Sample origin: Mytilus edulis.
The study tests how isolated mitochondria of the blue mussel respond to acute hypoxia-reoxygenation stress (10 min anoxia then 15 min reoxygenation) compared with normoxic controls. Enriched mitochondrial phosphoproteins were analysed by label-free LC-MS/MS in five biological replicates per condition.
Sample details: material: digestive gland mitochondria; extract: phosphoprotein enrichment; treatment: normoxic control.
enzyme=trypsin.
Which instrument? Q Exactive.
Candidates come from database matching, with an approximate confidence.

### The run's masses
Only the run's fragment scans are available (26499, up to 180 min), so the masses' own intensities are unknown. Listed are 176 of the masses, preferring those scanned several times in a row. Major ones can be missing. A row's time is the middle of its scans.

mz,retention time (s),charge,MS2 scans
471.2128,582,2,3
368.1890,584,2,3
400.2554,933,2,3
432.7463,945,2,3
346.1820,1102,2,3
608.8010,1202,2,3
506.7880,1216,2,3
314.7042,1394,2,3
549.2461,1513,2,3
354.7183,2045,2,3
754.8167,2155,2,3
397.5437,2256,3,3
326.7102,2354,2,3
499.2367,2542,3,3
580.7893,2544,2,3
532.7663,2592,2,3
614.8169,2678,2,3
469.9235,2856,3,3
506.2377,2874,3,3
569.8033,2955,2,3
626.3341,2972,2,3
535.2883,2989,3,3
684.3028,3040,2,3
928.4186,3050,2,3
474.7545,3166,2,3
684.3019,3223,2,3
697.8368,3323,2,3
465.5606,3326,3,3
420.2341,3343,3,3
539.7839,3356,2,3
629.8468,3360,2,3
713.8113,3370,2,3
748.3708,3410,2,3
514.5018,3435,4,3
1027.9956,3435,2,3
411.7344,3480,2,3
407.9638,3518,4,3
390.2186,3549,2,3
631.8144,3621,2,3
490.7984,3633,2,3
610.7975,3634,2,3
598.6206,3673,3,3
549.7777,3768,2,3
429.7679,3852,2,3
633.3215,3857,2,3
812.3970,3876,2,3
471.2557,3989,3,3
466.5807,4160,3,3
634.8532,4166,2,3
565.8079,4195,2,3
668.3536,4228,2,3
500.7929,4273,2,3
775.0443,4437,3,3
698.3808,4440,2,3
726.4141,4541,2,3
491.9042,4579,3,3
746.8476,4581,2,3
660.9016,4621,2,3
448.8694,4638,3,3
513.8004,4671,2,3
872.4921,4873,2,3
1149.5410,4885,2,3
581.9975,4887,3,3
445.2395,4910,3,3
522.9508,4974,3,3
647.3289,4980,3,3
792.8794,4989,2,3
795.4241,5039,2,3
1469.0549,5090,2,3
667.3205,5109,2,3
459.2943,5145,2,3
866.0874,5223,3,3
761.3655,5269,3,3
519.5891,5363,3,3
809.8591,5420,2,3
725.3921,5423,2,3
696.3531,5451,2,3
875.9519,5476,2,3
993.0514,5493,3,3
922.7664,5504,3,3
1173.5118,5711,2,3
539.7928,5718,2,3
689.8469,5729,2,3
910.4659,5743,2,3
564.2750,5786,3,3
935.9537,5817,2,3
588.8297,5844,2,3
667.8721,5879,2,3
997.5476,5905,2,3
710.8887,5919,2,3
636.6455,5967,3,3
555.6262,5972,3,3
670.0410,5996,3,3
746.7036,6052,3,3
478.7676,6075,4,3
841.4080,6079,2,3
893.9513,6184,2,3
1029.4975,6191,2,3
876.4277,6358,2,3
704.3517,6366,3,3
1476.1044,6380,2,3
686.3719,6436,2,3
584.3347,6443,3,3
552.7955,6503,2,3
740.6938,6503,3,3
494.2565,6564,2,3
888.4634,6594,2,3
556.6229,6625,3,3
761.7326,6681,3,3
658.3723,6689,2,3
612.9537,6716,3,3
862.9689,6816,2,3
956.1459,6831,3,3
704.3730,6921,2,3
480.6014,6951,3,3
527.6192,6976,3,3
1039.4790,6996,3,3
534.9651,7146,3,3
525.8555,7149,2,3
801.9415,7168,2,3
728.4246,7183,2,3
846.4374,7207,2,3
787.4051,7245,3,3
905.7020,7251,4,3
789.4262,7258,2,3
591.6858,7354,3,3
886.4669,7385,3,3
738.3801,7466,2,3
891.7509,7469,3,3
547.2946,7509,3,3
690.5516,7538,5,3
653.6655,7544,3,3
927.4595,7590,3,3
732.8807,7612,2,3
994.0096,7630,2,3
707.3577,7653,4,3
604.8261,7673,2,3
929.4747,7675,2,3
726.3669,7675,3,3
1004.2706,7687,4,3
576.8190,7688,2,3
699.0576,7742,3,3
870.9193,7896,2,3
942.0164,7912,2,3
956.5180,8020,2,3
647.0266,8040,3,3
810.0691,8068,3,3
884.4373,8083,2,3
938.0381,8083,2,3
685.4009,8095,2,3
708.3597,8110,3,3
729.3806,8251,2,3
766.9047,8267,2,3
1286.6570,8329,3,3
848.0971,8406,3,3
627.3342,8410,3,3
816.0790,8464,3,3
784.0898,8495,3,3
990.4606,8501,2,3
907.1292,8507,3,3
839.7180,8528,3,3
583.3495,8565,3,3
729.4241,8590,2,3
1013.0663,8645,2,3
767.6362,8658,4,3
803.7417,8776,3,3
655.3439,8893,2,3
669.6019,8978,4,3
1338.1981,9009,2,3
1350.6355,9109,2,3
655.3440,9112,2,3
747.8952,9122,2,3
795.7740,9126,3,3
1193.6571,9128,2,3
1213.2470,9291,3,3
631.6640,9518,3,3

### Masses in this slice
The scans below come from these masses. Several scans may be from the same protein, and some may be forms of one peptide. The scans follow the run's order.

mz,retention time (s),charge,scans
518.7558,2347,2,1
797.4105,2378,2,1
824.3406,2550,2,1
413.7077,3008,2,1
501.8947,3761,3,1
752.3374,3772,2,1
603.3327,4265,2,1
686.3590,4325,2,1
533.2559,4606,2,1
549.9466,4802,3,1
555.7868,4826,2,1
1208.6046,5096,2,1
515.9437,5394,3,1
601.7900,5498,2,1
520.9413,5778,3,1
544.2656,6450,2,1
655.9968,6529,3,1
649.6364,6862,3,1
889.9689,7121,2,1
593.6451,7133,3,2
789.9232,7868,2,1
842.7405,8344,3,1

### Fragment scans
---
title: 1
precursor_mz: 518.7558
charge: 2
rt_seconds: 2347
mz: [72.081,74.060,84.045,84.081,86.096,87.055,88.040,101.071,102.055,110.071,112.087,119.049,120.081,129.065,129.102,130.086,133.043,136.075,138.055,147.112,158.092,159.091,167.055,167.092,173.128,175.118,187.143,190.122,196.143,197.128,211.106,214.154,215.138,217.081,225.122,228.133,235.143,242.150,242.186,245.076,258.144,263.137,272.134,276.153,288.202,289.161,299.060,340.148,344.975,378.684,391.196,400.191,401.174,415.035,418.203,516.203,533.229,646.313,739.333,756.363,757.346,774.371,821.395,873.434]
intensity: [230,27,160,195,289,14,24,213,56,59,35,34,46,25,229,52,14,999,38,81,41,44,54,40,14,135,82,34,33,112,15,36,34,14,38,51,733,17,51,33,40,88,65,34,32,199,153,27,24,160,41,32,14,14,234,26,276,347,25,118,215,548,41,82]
Peak annotations:
imm. Y	136.075
a2	235.143
y6	774.371
y5	646.313
imm. L/I	86.096
y4	533.229
y3	418.203
imm. V	72.081
y6-NH3	757.346
imm. Q	101.071
y2	289.161
imm. E-H2O	84.045
y6-H2O^2	378.684
y1	175.118
y6-H2O	756.363
b2	263.137
y7	873.434
y2-NH3	272.134
imm. E	102.055
int. VQ	228.133
y1-NH3	158.092
b3	391.196
int. QL-CO	214.154
imm. R-NH3	112.087
int. DE	245.076
y3-H2O	400.191
y4-NH3	516.203
imm. D	88.040
int. QL	242.150
imm. N	87.055
int. DE-CO	217.081
y3-NH3	401.174
Putative peptide: YVQLDENR
Estimated confidence: confident, 99%
From: E3.1.3.5 (MEDL_55732, A0A8S3UCL2)

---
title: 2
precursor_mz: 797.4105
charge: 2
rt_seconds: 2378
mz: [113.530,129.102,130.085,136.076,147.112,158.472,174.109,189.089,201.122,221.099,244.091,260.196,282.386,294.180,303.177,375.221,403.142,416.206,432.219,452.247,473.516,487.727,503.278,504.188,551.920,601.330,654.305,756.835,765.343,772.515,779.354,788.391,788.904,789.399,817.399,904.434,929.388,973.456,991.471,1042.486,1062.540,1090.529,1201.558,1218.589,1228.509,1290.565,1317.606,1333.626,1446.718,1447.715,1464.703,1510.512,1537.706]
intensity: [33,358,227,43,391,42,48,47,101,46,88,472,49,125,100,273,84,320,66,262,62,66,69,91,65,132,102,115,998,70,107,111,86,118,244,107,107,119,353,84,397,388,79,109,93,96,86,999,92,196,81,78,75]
Peak annotations:
b12	1333.626
y2	260.196
a10	1062.540
y1	147.112
b10	1090.529
y1-H2O	129.102
b9	991.471
y3	375.221
b7	817.399
y1-NH3	130.085
b13 M+1	1447.715
b5	601.330
b9-H2O	973.456
p-NH3^2	788.391
b11	1218.589
b8	904.434
b13	1446.718
int. QD	244.091
b11-NH3	1201.558
y4	503.278
b9-NH3^2	487.727
Putative peptide: RITTESESSVQDLK as its M+1 isotope
Estimated confidence: confident, 99%
From: Major facilitator superfamily (MFS) profile domain-containing protein (MEDL_10382, A0A8S3QGH7)

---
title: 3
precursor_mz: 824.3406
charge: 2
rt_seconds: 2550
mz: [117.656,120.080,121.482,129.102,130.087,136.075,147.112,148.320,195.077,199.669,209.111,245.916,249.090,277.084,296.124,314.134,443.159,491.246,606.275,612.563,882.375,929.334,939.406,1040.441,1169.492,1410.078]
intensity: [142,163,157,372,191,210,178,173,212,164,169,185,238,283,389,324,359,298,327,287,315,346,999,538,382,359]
Peak annotations:
y8	939.406
y9	1040.441
y10	1169.492
y1-H2O	129.102
y5	606.275
b3-H2O	314.134
y7	882.375
y4	491.246
int. M(ox)E	277.084
int. TM(ox)	249.090
y1-NH3	130.087
y1	147.112
imm. F	120.080
Putative peptide: ETTM(ox)ETGFEDTNEK
Estimated confidence: confident, 99%
From: Uncharacterized protein (MEDL_66177, A0A8S3V9G2)

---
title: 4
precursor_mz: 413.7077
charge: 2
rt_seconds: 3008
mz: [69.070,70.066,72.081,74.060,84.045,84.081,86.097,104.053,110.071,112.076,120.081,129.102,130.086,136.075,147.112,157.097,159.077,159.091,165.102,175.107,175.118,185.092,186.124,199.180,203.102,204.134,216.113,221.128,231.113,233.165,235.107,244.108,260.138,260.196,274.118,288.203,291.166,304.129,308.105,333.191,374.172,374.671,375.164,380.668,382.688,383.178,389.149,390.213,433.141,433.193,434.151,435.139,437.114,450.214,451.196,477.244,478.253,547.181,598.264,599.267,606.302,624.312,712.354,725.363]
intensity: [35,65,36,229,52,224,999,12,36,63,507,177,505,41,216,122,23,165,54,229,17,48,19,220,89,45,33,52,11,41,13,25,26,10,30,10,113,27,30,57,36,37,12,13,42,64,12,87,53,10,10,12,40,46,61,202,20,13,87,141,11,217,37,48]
Peak annotations:
imm. F	120.081
y1-NH3	130.086
a1	74.060
a2	175.107
imm. K-NH3	84.081
y5	624.312
y1	147.112
y4	477.244
y1-H2O	129.102
imm. W	159.091
b2	203.102
y3	390.213
y2	333.191
y6	725.363
b2-H2O	185.092
int. GW-CO	216.113
int. GW	244.108
int. FS	235.107
y5-H2O	606.302
Putative peptide: TTFSGWK
Estimated confidence: confident, 99%
From: C1q domain-containing protein (MEDL_33985, A0A8S3SJS0)

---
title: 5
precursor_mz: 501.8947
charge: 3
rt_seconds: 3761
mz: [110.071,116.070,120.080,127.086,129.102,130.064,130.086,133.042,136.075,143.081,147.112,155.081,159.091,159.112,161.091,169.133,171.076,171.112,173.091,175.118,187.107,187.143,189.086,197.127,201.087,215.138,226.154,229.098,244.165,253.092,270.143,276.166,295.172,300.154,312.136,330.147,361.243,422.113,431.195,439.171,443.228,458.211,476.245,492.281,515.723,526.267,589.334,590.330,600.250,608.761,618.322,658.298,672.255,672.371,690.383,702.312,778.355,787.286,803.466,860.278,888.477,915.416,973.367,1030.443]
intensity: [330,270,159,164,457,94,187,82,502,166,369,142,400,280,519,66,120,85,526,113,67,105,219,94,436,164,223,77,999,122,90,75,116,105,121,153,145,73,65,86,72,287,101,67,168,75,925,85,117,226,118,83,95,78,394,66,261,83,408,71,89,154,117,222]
Peak annotations:
y2	244.165
a2	161.091
y1-H2O	129.102
imm. W	159.091
y1	147.112
imm. H	110.071
y7^2	458.211
y6	778.355
y9^2	608.761
y2-H2O	226.154
y8	1030.443
b2	189.086
y1-NH3	130.086
y8^2	515.723
y7	915.416
b2-H2O	171.076
y5	618.322
y9-NH3^2	600.250
b3-H2O	270.143
int. WDH	439.171
y10^2	658.298
imm. C(cam)	133.042
int. C(cam)TC(cam)	422.113
Putative peptide: TSVWDHC(cam)TC(cam)LPK
Estimated confidence: confident, 99%
From: Major facilitator superfamily (MFS) profile domain-containing protein (MEDL_10382, A0A8S3QGH7)

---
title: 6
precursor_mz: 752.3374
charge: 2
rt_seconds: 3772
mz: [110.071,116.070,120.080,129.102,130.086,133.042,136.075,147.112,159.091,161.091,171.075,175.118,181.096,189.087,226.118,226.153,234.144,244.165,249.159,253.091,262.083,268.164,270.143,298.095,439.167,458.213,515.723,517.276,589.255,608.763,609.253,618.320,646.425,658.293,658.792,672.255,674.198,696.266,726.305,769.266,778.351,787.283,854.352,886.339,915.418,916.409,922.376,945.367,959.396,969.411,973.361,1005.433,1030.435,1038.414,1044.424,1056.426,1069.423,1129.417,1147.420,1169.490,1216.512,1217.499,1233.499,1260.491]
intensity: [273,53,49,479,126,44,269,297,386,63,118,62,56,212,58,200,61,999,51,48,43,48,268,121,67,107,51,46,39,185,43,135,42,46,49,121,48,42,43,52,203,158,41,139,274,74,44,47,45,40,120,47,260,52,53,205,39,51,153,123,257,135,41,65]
The same neutral mass as scan 5, at another charge and at about the same time. Recurring here: scan 5's y5, y6, y7, y7^2, y8, y8^2, y9^2 and y10^2.
Peak annotations:
y2	244.165
y1-H2O	129.102
imm. W	159.091
y1	147.112
y7	915.418
imm. H	110.071
b3-H2O	270.143
y8	1030.435
y9	1216.512
b2	189.087
y6	778.351
y2-H2O	226.153
y9^2	608.763
b9	1147.420
b7	886.339
y5	618.320
y1-NH3	130.086
int. HC(cam)	298.095
b2-H2O	171.075
y7^2	458.213
int. WDH	439.167
b10	1260.491
a2	161.091
b9-H2O	1129.417
y8^2	515.723
y10^2 M+1	658.792
int. DH	253.091
y10^2	658.293
y4	517.276
imm. C(cam)	133.042
int. C(cam)T	262.083
b6	726.305
b5	589.255
Putative peptide: TSVWDHC(cam)TC(cam)LPK
Estimated confidence: confident, 99%
From: Major facilitator superfamily (MFS) profile domain-containing protein (MEDL_10382, A0A8S3QGH7)

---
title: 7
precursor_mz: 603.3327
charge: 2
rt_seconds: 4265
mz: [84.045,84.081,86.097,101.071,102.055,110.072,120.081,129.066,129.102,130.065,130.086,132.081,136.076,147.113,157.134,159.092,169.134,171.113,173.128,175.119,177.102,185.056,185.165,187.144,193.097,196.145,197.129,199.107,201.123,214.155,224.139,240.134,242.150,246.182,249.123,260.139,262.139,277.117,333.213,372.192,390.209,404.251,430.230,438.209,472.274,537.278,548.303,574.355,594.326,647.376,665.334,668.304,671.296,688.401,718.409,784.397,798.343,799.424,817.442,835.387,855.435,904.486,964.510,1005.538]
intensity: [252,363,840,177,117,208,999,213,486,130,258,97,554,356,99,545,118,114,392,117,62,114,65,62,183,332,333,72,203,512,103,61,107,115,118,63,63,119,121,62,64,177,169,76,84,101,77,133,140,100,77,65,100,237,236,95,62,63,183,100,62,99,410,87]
Peak annotations:
imm. L/I	86.097
imm. W	159.092
y1-H2O	129.102
a2	173.128
imm. K-NH3	84.081
y1	147.113
y1-NH3	130.086
y7	718.409
b2	201.123
p-H2O^2	594.326
y2	246.182
y6	647.376
y8	904.486
y9	1005.538
y5	548.303
Putative peptide: SLTWAVNSTVK
Estimated confidence: confident, 98%
From: Uncharacterized protein (MEDL_66177, A0A8S3V9G2)

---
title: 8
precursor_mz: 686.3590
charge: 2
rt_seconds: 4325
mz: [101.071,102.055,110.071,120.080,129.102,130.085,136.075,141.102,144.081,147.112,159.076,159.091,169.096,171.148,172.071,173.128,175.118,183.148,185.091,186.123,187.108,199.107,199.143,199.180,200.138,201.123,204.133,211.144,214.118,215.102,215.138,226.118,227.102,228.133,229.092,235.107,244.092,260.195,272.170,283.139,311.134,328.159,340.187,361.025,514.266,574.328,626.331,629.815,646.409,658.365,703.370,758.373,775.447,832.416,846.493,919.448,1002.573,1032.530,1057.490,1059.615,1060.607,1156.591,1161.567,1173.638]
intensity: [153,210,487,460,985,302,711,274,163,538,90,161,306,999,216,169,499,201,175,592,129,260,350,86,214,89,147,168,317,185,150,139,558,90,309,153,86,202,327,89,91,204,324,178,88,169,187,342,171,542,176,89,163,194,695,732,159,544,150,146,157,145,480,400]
Peak annotations: -
Putative peptide: unidentified

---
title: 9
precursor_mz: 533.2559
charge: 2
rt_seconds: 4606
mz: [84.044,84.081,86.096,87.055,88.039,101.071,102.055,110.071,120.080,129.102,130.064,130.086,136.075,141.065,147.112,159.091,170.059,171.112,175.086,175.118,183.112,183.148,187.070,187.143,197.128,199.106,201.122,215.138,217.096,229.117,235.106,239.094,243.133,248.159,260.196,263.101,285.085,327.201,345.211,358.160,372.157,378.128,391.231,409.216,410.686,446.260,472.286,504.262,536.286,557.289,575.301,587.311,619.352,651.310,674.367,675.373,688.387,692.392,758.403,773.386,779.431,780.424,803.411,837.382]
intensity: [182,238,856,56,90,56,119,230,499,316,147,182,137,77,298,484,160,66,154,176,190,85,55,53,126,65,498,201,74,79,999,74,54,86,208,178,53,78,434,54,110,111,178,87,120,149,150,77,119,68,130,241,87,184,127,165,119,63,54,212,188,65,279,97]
Peak annotations:
a2	235.106
imm. L/I	86.096
imm. F	120.080
int. DI-CO	201.122
y3	345.211
y1-H2O	129.102
y1	147.112
y7	803.411
imm. K-NH3	84.081
int. IE-CO	215.138
y1-NH3	130.086
imm. E-H2O	84.044
b2	263.101
y4	446.260
y5	575.301
y6	688.387
imm. E	102.055
b3	378.128
a1	88.039
y2	248.159
int. DI	229.117
y3-H2O	327.201
y5-H2O	557.289
int. TP-CO	171.112
int. TP	199.106
int. DIE	358.160
int. IE	243.133
Putative peptide: DFDIETPTK
Estimated confidence: confident, 99%
From: E3.1.3.5 (MEDL_55732, A0A8S3UCL2)

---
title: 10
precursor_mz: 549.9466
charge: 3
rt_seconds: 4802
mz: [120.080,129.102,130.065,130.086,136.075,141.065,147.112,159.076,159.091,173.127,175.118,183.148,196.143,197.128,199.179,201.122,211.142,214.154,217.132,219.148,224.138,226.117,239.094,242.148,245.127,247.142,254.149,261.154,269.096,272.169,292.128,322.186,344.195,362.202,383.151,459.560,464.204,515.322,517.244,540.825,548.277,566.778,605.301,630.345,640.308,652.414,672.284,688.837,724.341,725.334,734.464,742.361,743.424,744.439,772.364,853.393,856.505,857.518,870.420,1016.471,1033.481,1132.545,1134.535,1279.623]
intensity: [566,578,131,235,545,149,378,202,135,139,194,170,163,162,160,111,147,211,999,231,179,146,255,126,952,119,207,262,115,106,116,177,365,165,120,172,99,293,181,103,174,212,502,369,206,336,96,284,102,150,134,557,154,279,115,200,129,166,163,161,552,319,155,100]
Peak annotations:
int. PF-CO	217.132
int. PF	245.127
y1-H2O	129.102
imm. F	120.080
y6	742.361
y8	1033.481
imm. Y	136.075
y5	605.301
y1	147.112
y3-H2O	344.195
y9	1132.545
y11^2	688.837
y2	261.154
y1-NH3	130.086
int. FV-CO	219.148
y9^2	566.778
b3-H2O	254.149
y10^2	640.308
b2	159.076
y7-NH3	853.393
y8^2	517.244
y4	548.277
y11^3	459.560
int. LP-CO	183.148
y3	362.202
y7	870.420
y6-NH3	725.334
b2-H2O	141.065
int. LP	211.142
int. SL-CO	173.127
imm. W	159.091
int. FV	247.142
int. YQ	292.128
int. SL	201.122
y6-H2O	724.341
y10	1279.623
Putative peptide: ASLPFVYQHGWTNK
Estimated confidence: confident, 99%
From: Ubiquinone biosynthesis protein (MEDL_40798, A0A8S3TB03)

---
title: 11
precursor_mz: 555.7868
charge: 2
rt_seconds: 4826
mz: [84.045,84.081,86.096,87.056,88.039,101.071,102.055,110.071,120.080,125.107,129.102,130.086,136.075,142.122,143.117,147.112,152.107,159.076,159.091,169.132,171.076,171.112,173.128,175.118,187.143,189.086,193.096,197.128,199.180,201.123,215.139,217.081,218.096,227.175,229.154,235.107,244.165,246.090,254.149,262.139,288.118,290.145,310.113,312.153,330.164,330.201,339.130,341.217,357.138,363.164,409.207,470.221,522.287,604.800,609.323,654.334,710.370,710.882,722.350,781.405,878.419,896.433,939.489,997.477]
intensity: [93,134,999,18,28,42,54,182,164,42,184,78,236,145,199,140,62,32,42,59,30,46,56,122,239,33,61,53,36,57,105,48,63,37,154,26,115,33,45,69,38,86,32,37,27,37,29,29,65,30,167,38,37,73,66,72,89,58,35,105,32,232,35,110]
Peak annotations:
imm. L/I	86.096
a2	187.143
y8	896.433
y1-H2O	129.102
y3	409.207
imm. F	120.080
y1	147.112
imm. K-NH3	84.081
y9	997.477
y7	781.405
b2	215.139
y6	710.370
y1-NH3	130.086
y2	262.139
y5	609.323
int. SI	201.123
int. SI-CO	173.128
b2-H2O	197.128
int. TD	217.081
int. TDA	288.118
y4	522.287
b3-H2O	312.153
int. TS	189.086
y8-H2O	878.419
int. TS-H2O	171.076
imm. D	88.039
b3	330.164
Putative peptide: LTDATSIFDK
Estimated confidence: confident, 99%
From: G protein-coupled receptor kinase (MEDL_46527, A0A8S3TJX5)

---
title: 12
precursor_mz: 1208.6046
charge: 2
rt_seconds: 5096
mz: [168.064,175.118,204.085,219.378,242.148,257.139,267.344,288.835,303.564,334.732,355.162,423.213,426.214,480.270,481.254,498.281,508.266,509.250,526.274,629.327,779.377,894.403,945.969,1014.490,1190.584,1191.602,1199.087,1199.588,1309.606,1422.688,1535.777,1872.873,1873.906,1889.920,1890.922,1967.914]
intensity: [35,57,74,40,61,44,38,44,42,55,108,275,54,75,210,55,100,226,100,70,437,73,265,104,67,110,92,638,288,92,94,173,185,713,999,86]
Peak annotations: -
Putative peptide: unassigned

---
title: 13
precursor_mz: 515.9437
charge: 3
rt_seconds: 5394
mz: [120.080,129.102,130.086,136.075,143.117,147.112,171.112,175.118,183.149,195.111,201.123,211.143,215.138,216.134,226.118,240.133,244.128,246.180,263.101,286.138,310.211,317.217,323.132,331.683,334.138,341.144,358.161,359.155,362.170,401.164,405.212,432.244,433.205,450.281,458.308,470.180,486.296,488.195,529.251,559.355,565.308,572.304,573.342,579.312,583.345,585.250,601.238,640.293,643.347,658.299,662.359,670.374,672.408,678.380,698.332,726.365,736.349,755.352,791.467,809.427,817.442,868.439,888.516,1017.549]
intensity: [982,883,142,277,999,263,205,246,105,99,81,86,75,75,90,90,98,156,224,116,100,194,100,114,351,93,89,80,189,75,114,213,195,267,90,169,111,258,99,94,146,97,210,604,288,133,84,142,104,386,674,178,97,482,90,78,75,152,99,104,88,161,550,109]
Peak annotations:
a2	143.117
imm. F	120.080
y1-H2O	129.102
y5	579.312
y8	888.516
y6	678.380
b6	658.299
int. FDA	334.138
y1	147.112
int. DDKE	488.195
int. FD	263.101
y4	432.244
b2	171.112
int. VFDA	433.205
y3	317.217
int. VFD	362.170
b8	868.439
y2	246.180
b7	755.352
y1-NH3	130.086
b6-H2O	640.293
b3	286.138
y9	1017.549
int. PL-CO	183.149
int. PLVFDA	643.347
int. PLV	310.211
y7	791.467
int. DK	244.128
int. PLVFD	572.304
int. PL	211.143
int. DDK	359.155
b4	401.164
Putative peptide: GIDDKEPLVFDAVK
Estimated confidence: confident, 99%
From: 10-formyltetrahydrofolate dehydrogenase (MEDL_29283, A0A8S3S4L6)
Probable second peptide in the scan: SKLEDYFPDFKR, charge 3, m/z 515.59; its peaks: y1 175.118, b2 216.134, y3 450.281, y4 565.308, y5 662.359, b6 736.349, y6 809.427

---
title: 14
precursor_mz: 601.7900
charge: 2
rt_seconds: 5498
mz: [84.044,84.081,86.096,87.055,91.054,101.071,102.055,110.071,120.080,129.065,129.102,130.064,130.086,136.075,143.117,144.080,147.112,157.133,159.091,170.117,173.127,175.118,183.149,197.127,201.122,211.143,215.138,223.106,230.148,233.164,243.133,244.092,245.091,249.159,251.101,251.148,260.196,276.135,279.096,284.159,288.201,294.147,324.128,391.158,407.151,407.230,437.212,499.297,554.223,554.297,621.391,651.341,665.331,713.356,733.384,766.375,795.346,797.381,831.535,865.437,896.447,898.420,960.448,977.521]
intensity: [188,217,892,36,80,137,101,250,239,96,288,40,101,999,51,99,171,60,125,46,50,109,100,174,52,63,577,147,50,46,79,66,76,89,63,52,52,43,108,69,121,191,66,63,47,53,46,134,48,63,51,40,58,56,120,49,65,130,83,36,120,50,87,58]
Peak annotations: -
Putative peptide: no reliable match

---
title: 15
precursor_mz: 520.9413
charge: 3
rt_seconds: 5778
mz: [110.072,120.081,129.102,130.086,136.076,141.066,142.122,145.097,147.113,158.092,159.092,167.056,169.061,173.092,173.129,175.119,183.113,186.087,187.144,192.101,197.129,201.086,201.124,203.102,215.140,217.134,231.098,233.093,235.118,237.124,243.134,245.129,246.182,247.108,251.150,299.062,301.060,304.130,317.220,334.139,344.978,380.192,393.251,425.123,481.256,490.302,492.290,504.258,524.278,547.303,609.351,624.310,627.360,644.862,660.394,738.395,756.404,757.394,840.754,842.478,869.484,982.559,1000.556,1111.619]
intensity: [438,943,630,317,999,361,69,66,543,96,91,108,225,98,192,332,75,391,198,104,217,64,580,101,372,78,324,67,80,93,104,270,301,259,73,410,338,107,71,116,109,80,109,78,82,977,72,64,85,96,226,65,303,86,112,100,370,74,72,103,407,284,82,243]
Peak annotations: -
Putative peptide: not identified

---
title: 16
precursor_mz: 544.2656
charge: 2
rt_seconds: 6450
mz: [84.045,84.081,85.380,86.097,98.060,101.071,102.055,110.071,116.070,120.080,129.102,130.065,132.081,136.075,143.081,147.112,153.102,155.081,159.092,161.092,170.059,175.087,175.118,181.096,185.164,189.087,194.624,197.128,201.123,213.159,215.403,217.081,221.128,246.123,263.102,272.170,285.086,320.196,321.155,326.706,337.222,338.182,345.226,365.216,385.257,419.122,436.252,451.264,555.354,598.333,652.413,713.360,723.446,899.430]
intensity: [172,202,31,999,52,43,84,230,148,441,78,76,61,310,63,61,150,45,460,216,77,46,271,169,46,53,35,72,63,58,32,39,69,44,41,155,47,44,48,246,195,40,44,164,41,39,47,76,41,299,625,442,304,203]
Peak annotations:
imm. L/I	86.097
imm. W	159.092
y5	713.360
imm. F	120.080
imm. Y	136.075
y4	598.333
y1	175.118
a2	161.092
y6	899.430
y3	451.264
b2	189.087
y2-NH3	321.155
int. DF	263.102
y2	338.182
Putative peptide: TSWDFLYR
Estimated confidence: confident, 99%
From: NUP205 (MEDL_50565, A0A8S3U3B3)

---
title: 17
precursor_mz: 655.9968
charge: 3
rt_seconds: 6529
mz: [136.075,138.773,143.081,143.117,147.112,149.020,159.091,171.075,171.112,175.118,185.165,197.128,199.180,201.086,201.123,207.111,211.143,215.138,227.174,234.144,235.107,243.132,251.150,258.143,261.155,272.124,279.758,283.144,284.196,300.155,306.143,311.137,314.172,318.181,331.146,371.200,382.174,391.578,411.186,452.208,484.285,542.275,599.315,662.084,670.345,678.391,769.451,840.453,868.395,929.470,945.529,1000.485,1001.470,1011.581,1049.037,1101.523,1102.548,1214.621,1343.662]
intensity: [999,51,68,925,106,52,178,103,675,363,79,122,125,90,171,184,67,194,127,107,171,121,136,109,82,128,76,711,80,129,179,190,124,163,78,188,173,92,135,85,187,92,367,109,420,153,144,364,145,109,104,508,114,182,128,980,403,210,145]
Peak annotations:
imm. Y	136.075
y10	1101.523
a2	143.117
int. FY-CO	283.144
b2	171.112
y9	1000.485
y6	670.345
y5	599.315
y8	840.453
y11	1214.621
int. IT	215.138
int. FY	311.137
y3	371.200
y4	484.285
int. YA-CO	207.111
int. YAA	306.143
int. FYA	382.174
int. YA	235.107
b3	318.181
y12	1343.662
int. LH	251.150
y5^2	300.155
int. AAE	272.124
int. AEI	314.172
int. IT-H2O	197.128
int. EI	243.132
y2	234.144
y1	147.112
y10-H2O^2	542.275
int. AE	201.086
int. AA	143.081
Putative peptide: AVFYAAEITC(cam)GLADLHSK
Estimated confidence: confident, 99%
From: G protein-coupled receptor kinase (MEDL_46527, A0A8S3TJX5)

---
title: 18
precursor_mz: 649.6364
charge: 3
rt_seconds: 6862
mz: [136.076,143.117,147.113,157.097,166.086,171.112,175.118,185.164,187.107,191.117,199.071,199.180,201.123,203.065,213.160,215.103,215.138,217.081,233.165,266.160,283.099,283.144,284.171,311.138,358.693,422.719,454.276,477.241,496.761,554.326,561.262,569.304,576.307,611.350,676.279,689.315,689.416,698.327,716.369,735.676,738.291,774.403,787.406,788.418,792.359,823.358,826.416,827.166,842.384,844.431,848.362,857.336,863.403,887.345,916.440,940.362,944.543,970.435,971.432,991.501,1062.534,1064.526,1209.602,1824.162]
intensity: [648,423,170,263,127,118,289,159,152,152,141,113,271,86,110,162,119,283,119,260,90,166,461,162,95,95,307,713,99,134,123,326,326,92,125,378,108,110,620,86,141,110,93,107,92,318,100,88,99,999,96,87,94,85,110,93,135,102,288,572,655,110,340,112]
Peak annotations:
y8	844.431
y10	1062.534
imm. Y	136.076
y6	716.369
y9	991.501
y2	284.171
int. GL-CO	143.117
y11	1209.602
y5	569.304
y4	454.276
int. SE	217.081
b2	157.097
y2-H2O	266.160
y1	147.113
int. YF-CO	283.144
int. YF	311.138
b7	738.291
int. SE-H2O	199.071
int. GL	171.112
y8-H2O	826.416
y8^2	422.719
y6^2	358.693
y7	787.406
int. SD	203.065
Putative peptide: VGSDSEYFAFGAFDGLHK
Estimated confidence: confident, 99%
From: VNN (MEDL_8508, A0A8S3QDD9)

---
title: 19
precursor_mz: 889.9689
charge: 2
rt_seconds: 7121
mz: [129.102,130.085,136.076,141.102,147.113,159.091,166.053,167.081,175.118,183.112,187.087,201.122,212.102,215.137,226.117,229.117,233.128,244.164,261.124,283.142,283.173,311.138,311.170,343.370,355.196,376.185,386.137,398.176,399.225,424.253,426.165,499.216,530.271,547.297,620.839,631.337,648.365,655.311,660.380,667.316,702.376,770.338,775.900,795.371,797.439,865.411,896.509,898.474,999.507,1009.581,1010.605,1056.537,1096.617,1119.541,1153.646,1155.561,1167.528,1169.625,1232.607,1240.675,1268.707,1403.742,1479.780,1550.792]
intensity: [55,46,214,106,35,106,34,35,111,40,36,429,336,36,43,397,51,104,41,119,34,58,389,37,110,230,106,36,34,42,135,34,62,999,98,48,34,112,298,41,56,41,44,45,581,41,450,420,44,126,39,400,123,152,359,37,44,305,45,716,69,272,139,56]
Peak annotations:
y4	547.297
y11	1240.675
y6	797.439
y7	896.509
a2	201.122
b2	229.117
y10	1153.646
y5	660.380
y12	1403.742
b3	376.185
imm. Y	136.076
b10	1119.541
y8	1009.581
y9	1096.617
int. FY-CO	283.142
y1	175.118
y11^2	620.839
y4-NH3	530.271
int. FY	311.138
y12^2	702.376
y13	1550.792
b11	1232.607
y13^2	775.900
int. PQ	226.117
b8-H2O	865.411
b7	770.338
Putative peptide: DIFYSGSIVHIPQFR
Estimated confidence: confident, 99%
From: Major facilitator superfamily (MFS) profile domain-containing protein (MEDL_10382, A0A8S3QGH7)

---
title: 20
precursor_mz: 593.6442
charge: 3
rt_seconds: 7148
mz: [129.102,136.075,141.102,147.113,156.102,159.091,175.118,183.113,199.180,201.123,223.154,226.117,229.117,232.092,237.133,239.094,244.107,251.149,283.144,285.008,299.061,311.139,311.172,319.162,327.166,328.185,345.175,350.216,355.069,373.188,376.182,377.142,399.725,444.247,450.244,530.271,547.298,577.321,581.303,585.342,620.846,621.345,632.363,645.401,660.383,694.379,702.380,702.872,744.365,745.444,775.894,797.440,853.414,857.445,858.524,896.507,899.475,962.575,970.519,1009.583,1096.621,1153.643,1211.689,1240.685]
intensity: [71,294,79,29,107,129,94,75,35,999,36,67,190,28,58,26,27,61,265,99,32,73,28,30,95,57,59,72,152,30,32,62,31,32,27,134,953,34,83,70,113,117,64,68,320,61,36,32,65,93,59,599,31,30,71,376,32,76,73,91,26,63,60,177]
Same neutral mass as scan 19, at another charge and at about the same time. Recurring here: scan 19's y6, y7, y8, y9, y10, y11, y11^2 and y12^2.
Peak annotations:
a2	201.123
y4	547.298
y6	797.440
y7	896.507
y5	660.383
imm. Y	136.075
int. FY-CO	283.144
b2	229.117
y11	1240.685
y4-NH3	530.271
y11^2 M+1	621.345
y11^2	620.846
y1	175.118
y8	1009.583
int. FY	311.139
int. IVH	350.216
int. PQ	226.117
y10	1153.643
int. HI	251.149
int. SGSI	345.175
int. VH	237.133
y12^2	702.380
int. HI-CO	223.154
y10^2	577.321
b3	376.182
int. PQF	373.188
int. SGS	232.092
y3	450.244
y9	1096.621
Putative peptide: DIFYSGSIVHIPQFR
Estimated confidence: confident, 99%
From: Major facilitator superfamily (MFS) profile domain-containing protein (MEDL_10382, A0A8S3QGH7)

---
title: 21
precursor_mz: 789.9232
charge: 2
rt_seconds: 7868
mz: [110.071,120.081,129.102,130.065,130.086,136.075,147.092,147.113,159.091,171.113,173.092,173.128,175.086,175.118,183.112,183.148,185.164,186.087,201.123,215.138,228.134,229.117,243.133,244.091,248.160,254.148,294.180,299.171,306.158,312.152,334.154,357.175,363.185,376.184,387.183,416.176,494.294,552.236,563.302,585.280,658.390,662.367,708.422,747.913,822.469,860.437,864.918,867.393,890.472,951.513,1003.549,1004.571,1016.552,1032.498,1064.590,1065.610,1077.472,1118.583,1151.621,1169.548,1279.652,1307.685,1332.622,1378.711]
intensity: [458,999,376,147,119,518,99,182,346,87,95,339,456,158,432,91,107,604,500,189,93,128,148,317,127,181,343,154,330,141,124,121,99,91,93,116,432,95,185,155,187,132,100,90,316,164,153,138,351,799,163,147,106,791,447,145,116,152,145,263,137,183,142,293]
Peak annotations:
imm. F	120.081
y8	951.513
b2	201.123
y9	1064.590
b2-H2O	183.112
y4	494.294
y1-H2O	129.102
y2	294.180
a2	173.128
y7	822.469
y12	1378.711
y11	1307.685
y1	147.113
b3-H2O	254.148
int. DQL	357.175
y1-NH3	130.086
int. TADQ	416.176
y6	708.422
b4	387.183
Putative peptide: VTADQLENTLSLFK
Estimated confidence: confident, 99%
From: Sec1 family domain-containing protein 2 (MEDL_49949, A0A8S3U5Y7)

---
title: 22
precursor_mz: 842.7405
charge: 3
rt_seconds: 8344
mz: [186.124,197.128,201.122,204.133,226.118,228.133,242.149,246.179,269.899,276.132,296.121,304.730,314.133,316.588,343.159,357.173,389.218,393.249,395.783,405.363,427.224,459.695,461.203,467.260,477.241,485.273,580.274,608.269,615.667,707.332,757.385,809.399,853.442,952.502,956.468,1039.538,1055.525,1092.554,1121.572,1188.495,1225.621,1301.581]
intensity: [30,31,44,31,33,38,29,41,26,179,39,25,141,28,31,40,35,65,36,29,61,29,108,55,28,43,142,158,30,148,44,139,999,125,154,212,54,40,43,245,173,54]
Peak annotations:
y7	853.442
b10	1188.495
y9	1039.538
y10	1225.621
int. PSEFF	608.269
int. PSE	314.133
y8	952.502
int. PSEF	461.203
y3	393.249
y7^2	427.224
b4-H2O	467.260
b11	1301.581
b4	485.273
y2	246.179
int. LNE	357.173
int. PSE-H2O	296.121
int. LN	228.133
y3^2	197.128
Putative peptide: ENKLNEEESDIWSVPSEFFVK
Estimated confidence: probable, 90%
From: Major facilitator superfamily (MFS) profile domain-containing protein (MEDL_10382, A0A8S3QGH7)

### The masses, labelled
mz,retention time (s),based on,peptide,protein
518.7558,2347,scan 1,YVQLDENR,E3.1.3.5 (A0A8S3UCL2)
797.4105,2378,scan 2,RITTESESSVQDLK as its M+1 isotope,Major facilitator superfamily (MFS) profile domain-containing protein (A0A8S3QGH7)
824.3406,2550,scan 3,ETTM(ox)ETGFEDTNEK,Uncharacterized protein (A0A8S3V9G2)
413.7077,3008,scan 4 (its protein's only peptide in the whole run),TTFSGWK,C1q domain-containing protein (A0A8S3SJS0) (rests on one peptide)
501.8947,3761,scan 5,TSVWDHC(cam)TC(cam)LPK,Major facilitator superfamily (MFS) profile domain-containing protein (A0A8S3QGH7)
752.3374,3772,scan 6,TSVWDHC(cam)TC(cam)LPK,Major facilitator superfamily (MFS) profile domain-containing protein (A0A8S3QGH7)
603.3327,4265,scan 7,SLTWAVNSTVK,Uncharacterized protein (A0A8S3V9G2)
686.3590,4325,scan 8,not assigned,-
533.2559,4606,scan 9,DFDIETPTK,E3.1.3.5 (A0A8S3UCL2)
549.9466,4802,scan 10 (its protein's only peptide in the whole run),ASLPFVYQHGWTNK,Ubiquinone biosynthesis protein (A0A8S3TB03) (rests on one peptide)
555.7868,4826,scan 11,LTDATSIFDK,G protein-coupled receptor kinase (A0A8S3TJX5)
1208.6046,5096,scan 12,not assigned,-
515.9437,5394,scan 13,GIDDKEPLVFDAVK,10-formyltetrahydrofolate dehydrogenase (A0A8S3S4L6)
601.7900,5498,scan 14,not assigned,-
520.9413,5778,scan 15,not assigned,-
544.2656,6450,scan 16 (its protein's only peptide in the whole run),TSWDFLYR,NUP205 (A0A8S3U3B3) (rests on one peptide)
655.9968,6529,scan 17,AVFYAAEITC(cam)GLADLHSK,G protein-coupled receptor kinase (A0A8S3TJX5)
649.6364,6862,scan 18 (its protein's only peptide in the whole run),VGSDSEYFAFGAFDGLHK,VNN (A0A8S3QDD9) (rests on one peptide)
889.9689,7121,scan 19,DIFYSGSIVHIPQFR,Major facilitator superfamily (MFS) profile domain-containing protein (A0A8S3QGH7)
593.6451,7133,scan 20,DIFYSGSIVHIPQFR,Major facilitator superfamily (MFS) profile domain-containing protein (A0A8S3QGH7)
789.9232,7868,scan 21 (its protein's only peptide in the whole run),VTADQLENTLSLFK,Sec1 family domain-containing protein 2 (A0A8S3U5Y7) (rests on one peptide)
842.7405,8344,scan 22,ENKLNEEESDIWSVPSEFFVK,Major facilitator superfamily (MFS) profile domain-containing protein (A0A8S3QGH7)

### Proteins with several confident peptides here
- Scans 1 and 9: 2 peptides of E3.1.3.5 (MEDL_55732, A0A8S3UCL2). These scans cover residues 148-155 and 512-520 of its 561 residues.
- Scans 2, 5, 6, 19, 20 and 22: 4 peptides of Major facilitator superfamily (MFS) profile domain-containing protein (MEDL_10382, A0A8S3QGH7). These scans cover residues 129-142, 155-175, 301-315 and 339-350 of its 576 residues.
- Scans 3 and 7: 2 peptides of Uncharacterized protein (MEDL_66177, A0A8S3V9G2). These scans cover residues 269-293 of its 395 residues.
- Scans 11 and 17: 2 peptides of G protein-coupled receptor kinase (MEDL_46527, A0A8S3TJX5). These scans cover residues 97-106 and 287-304 of its 571 residues.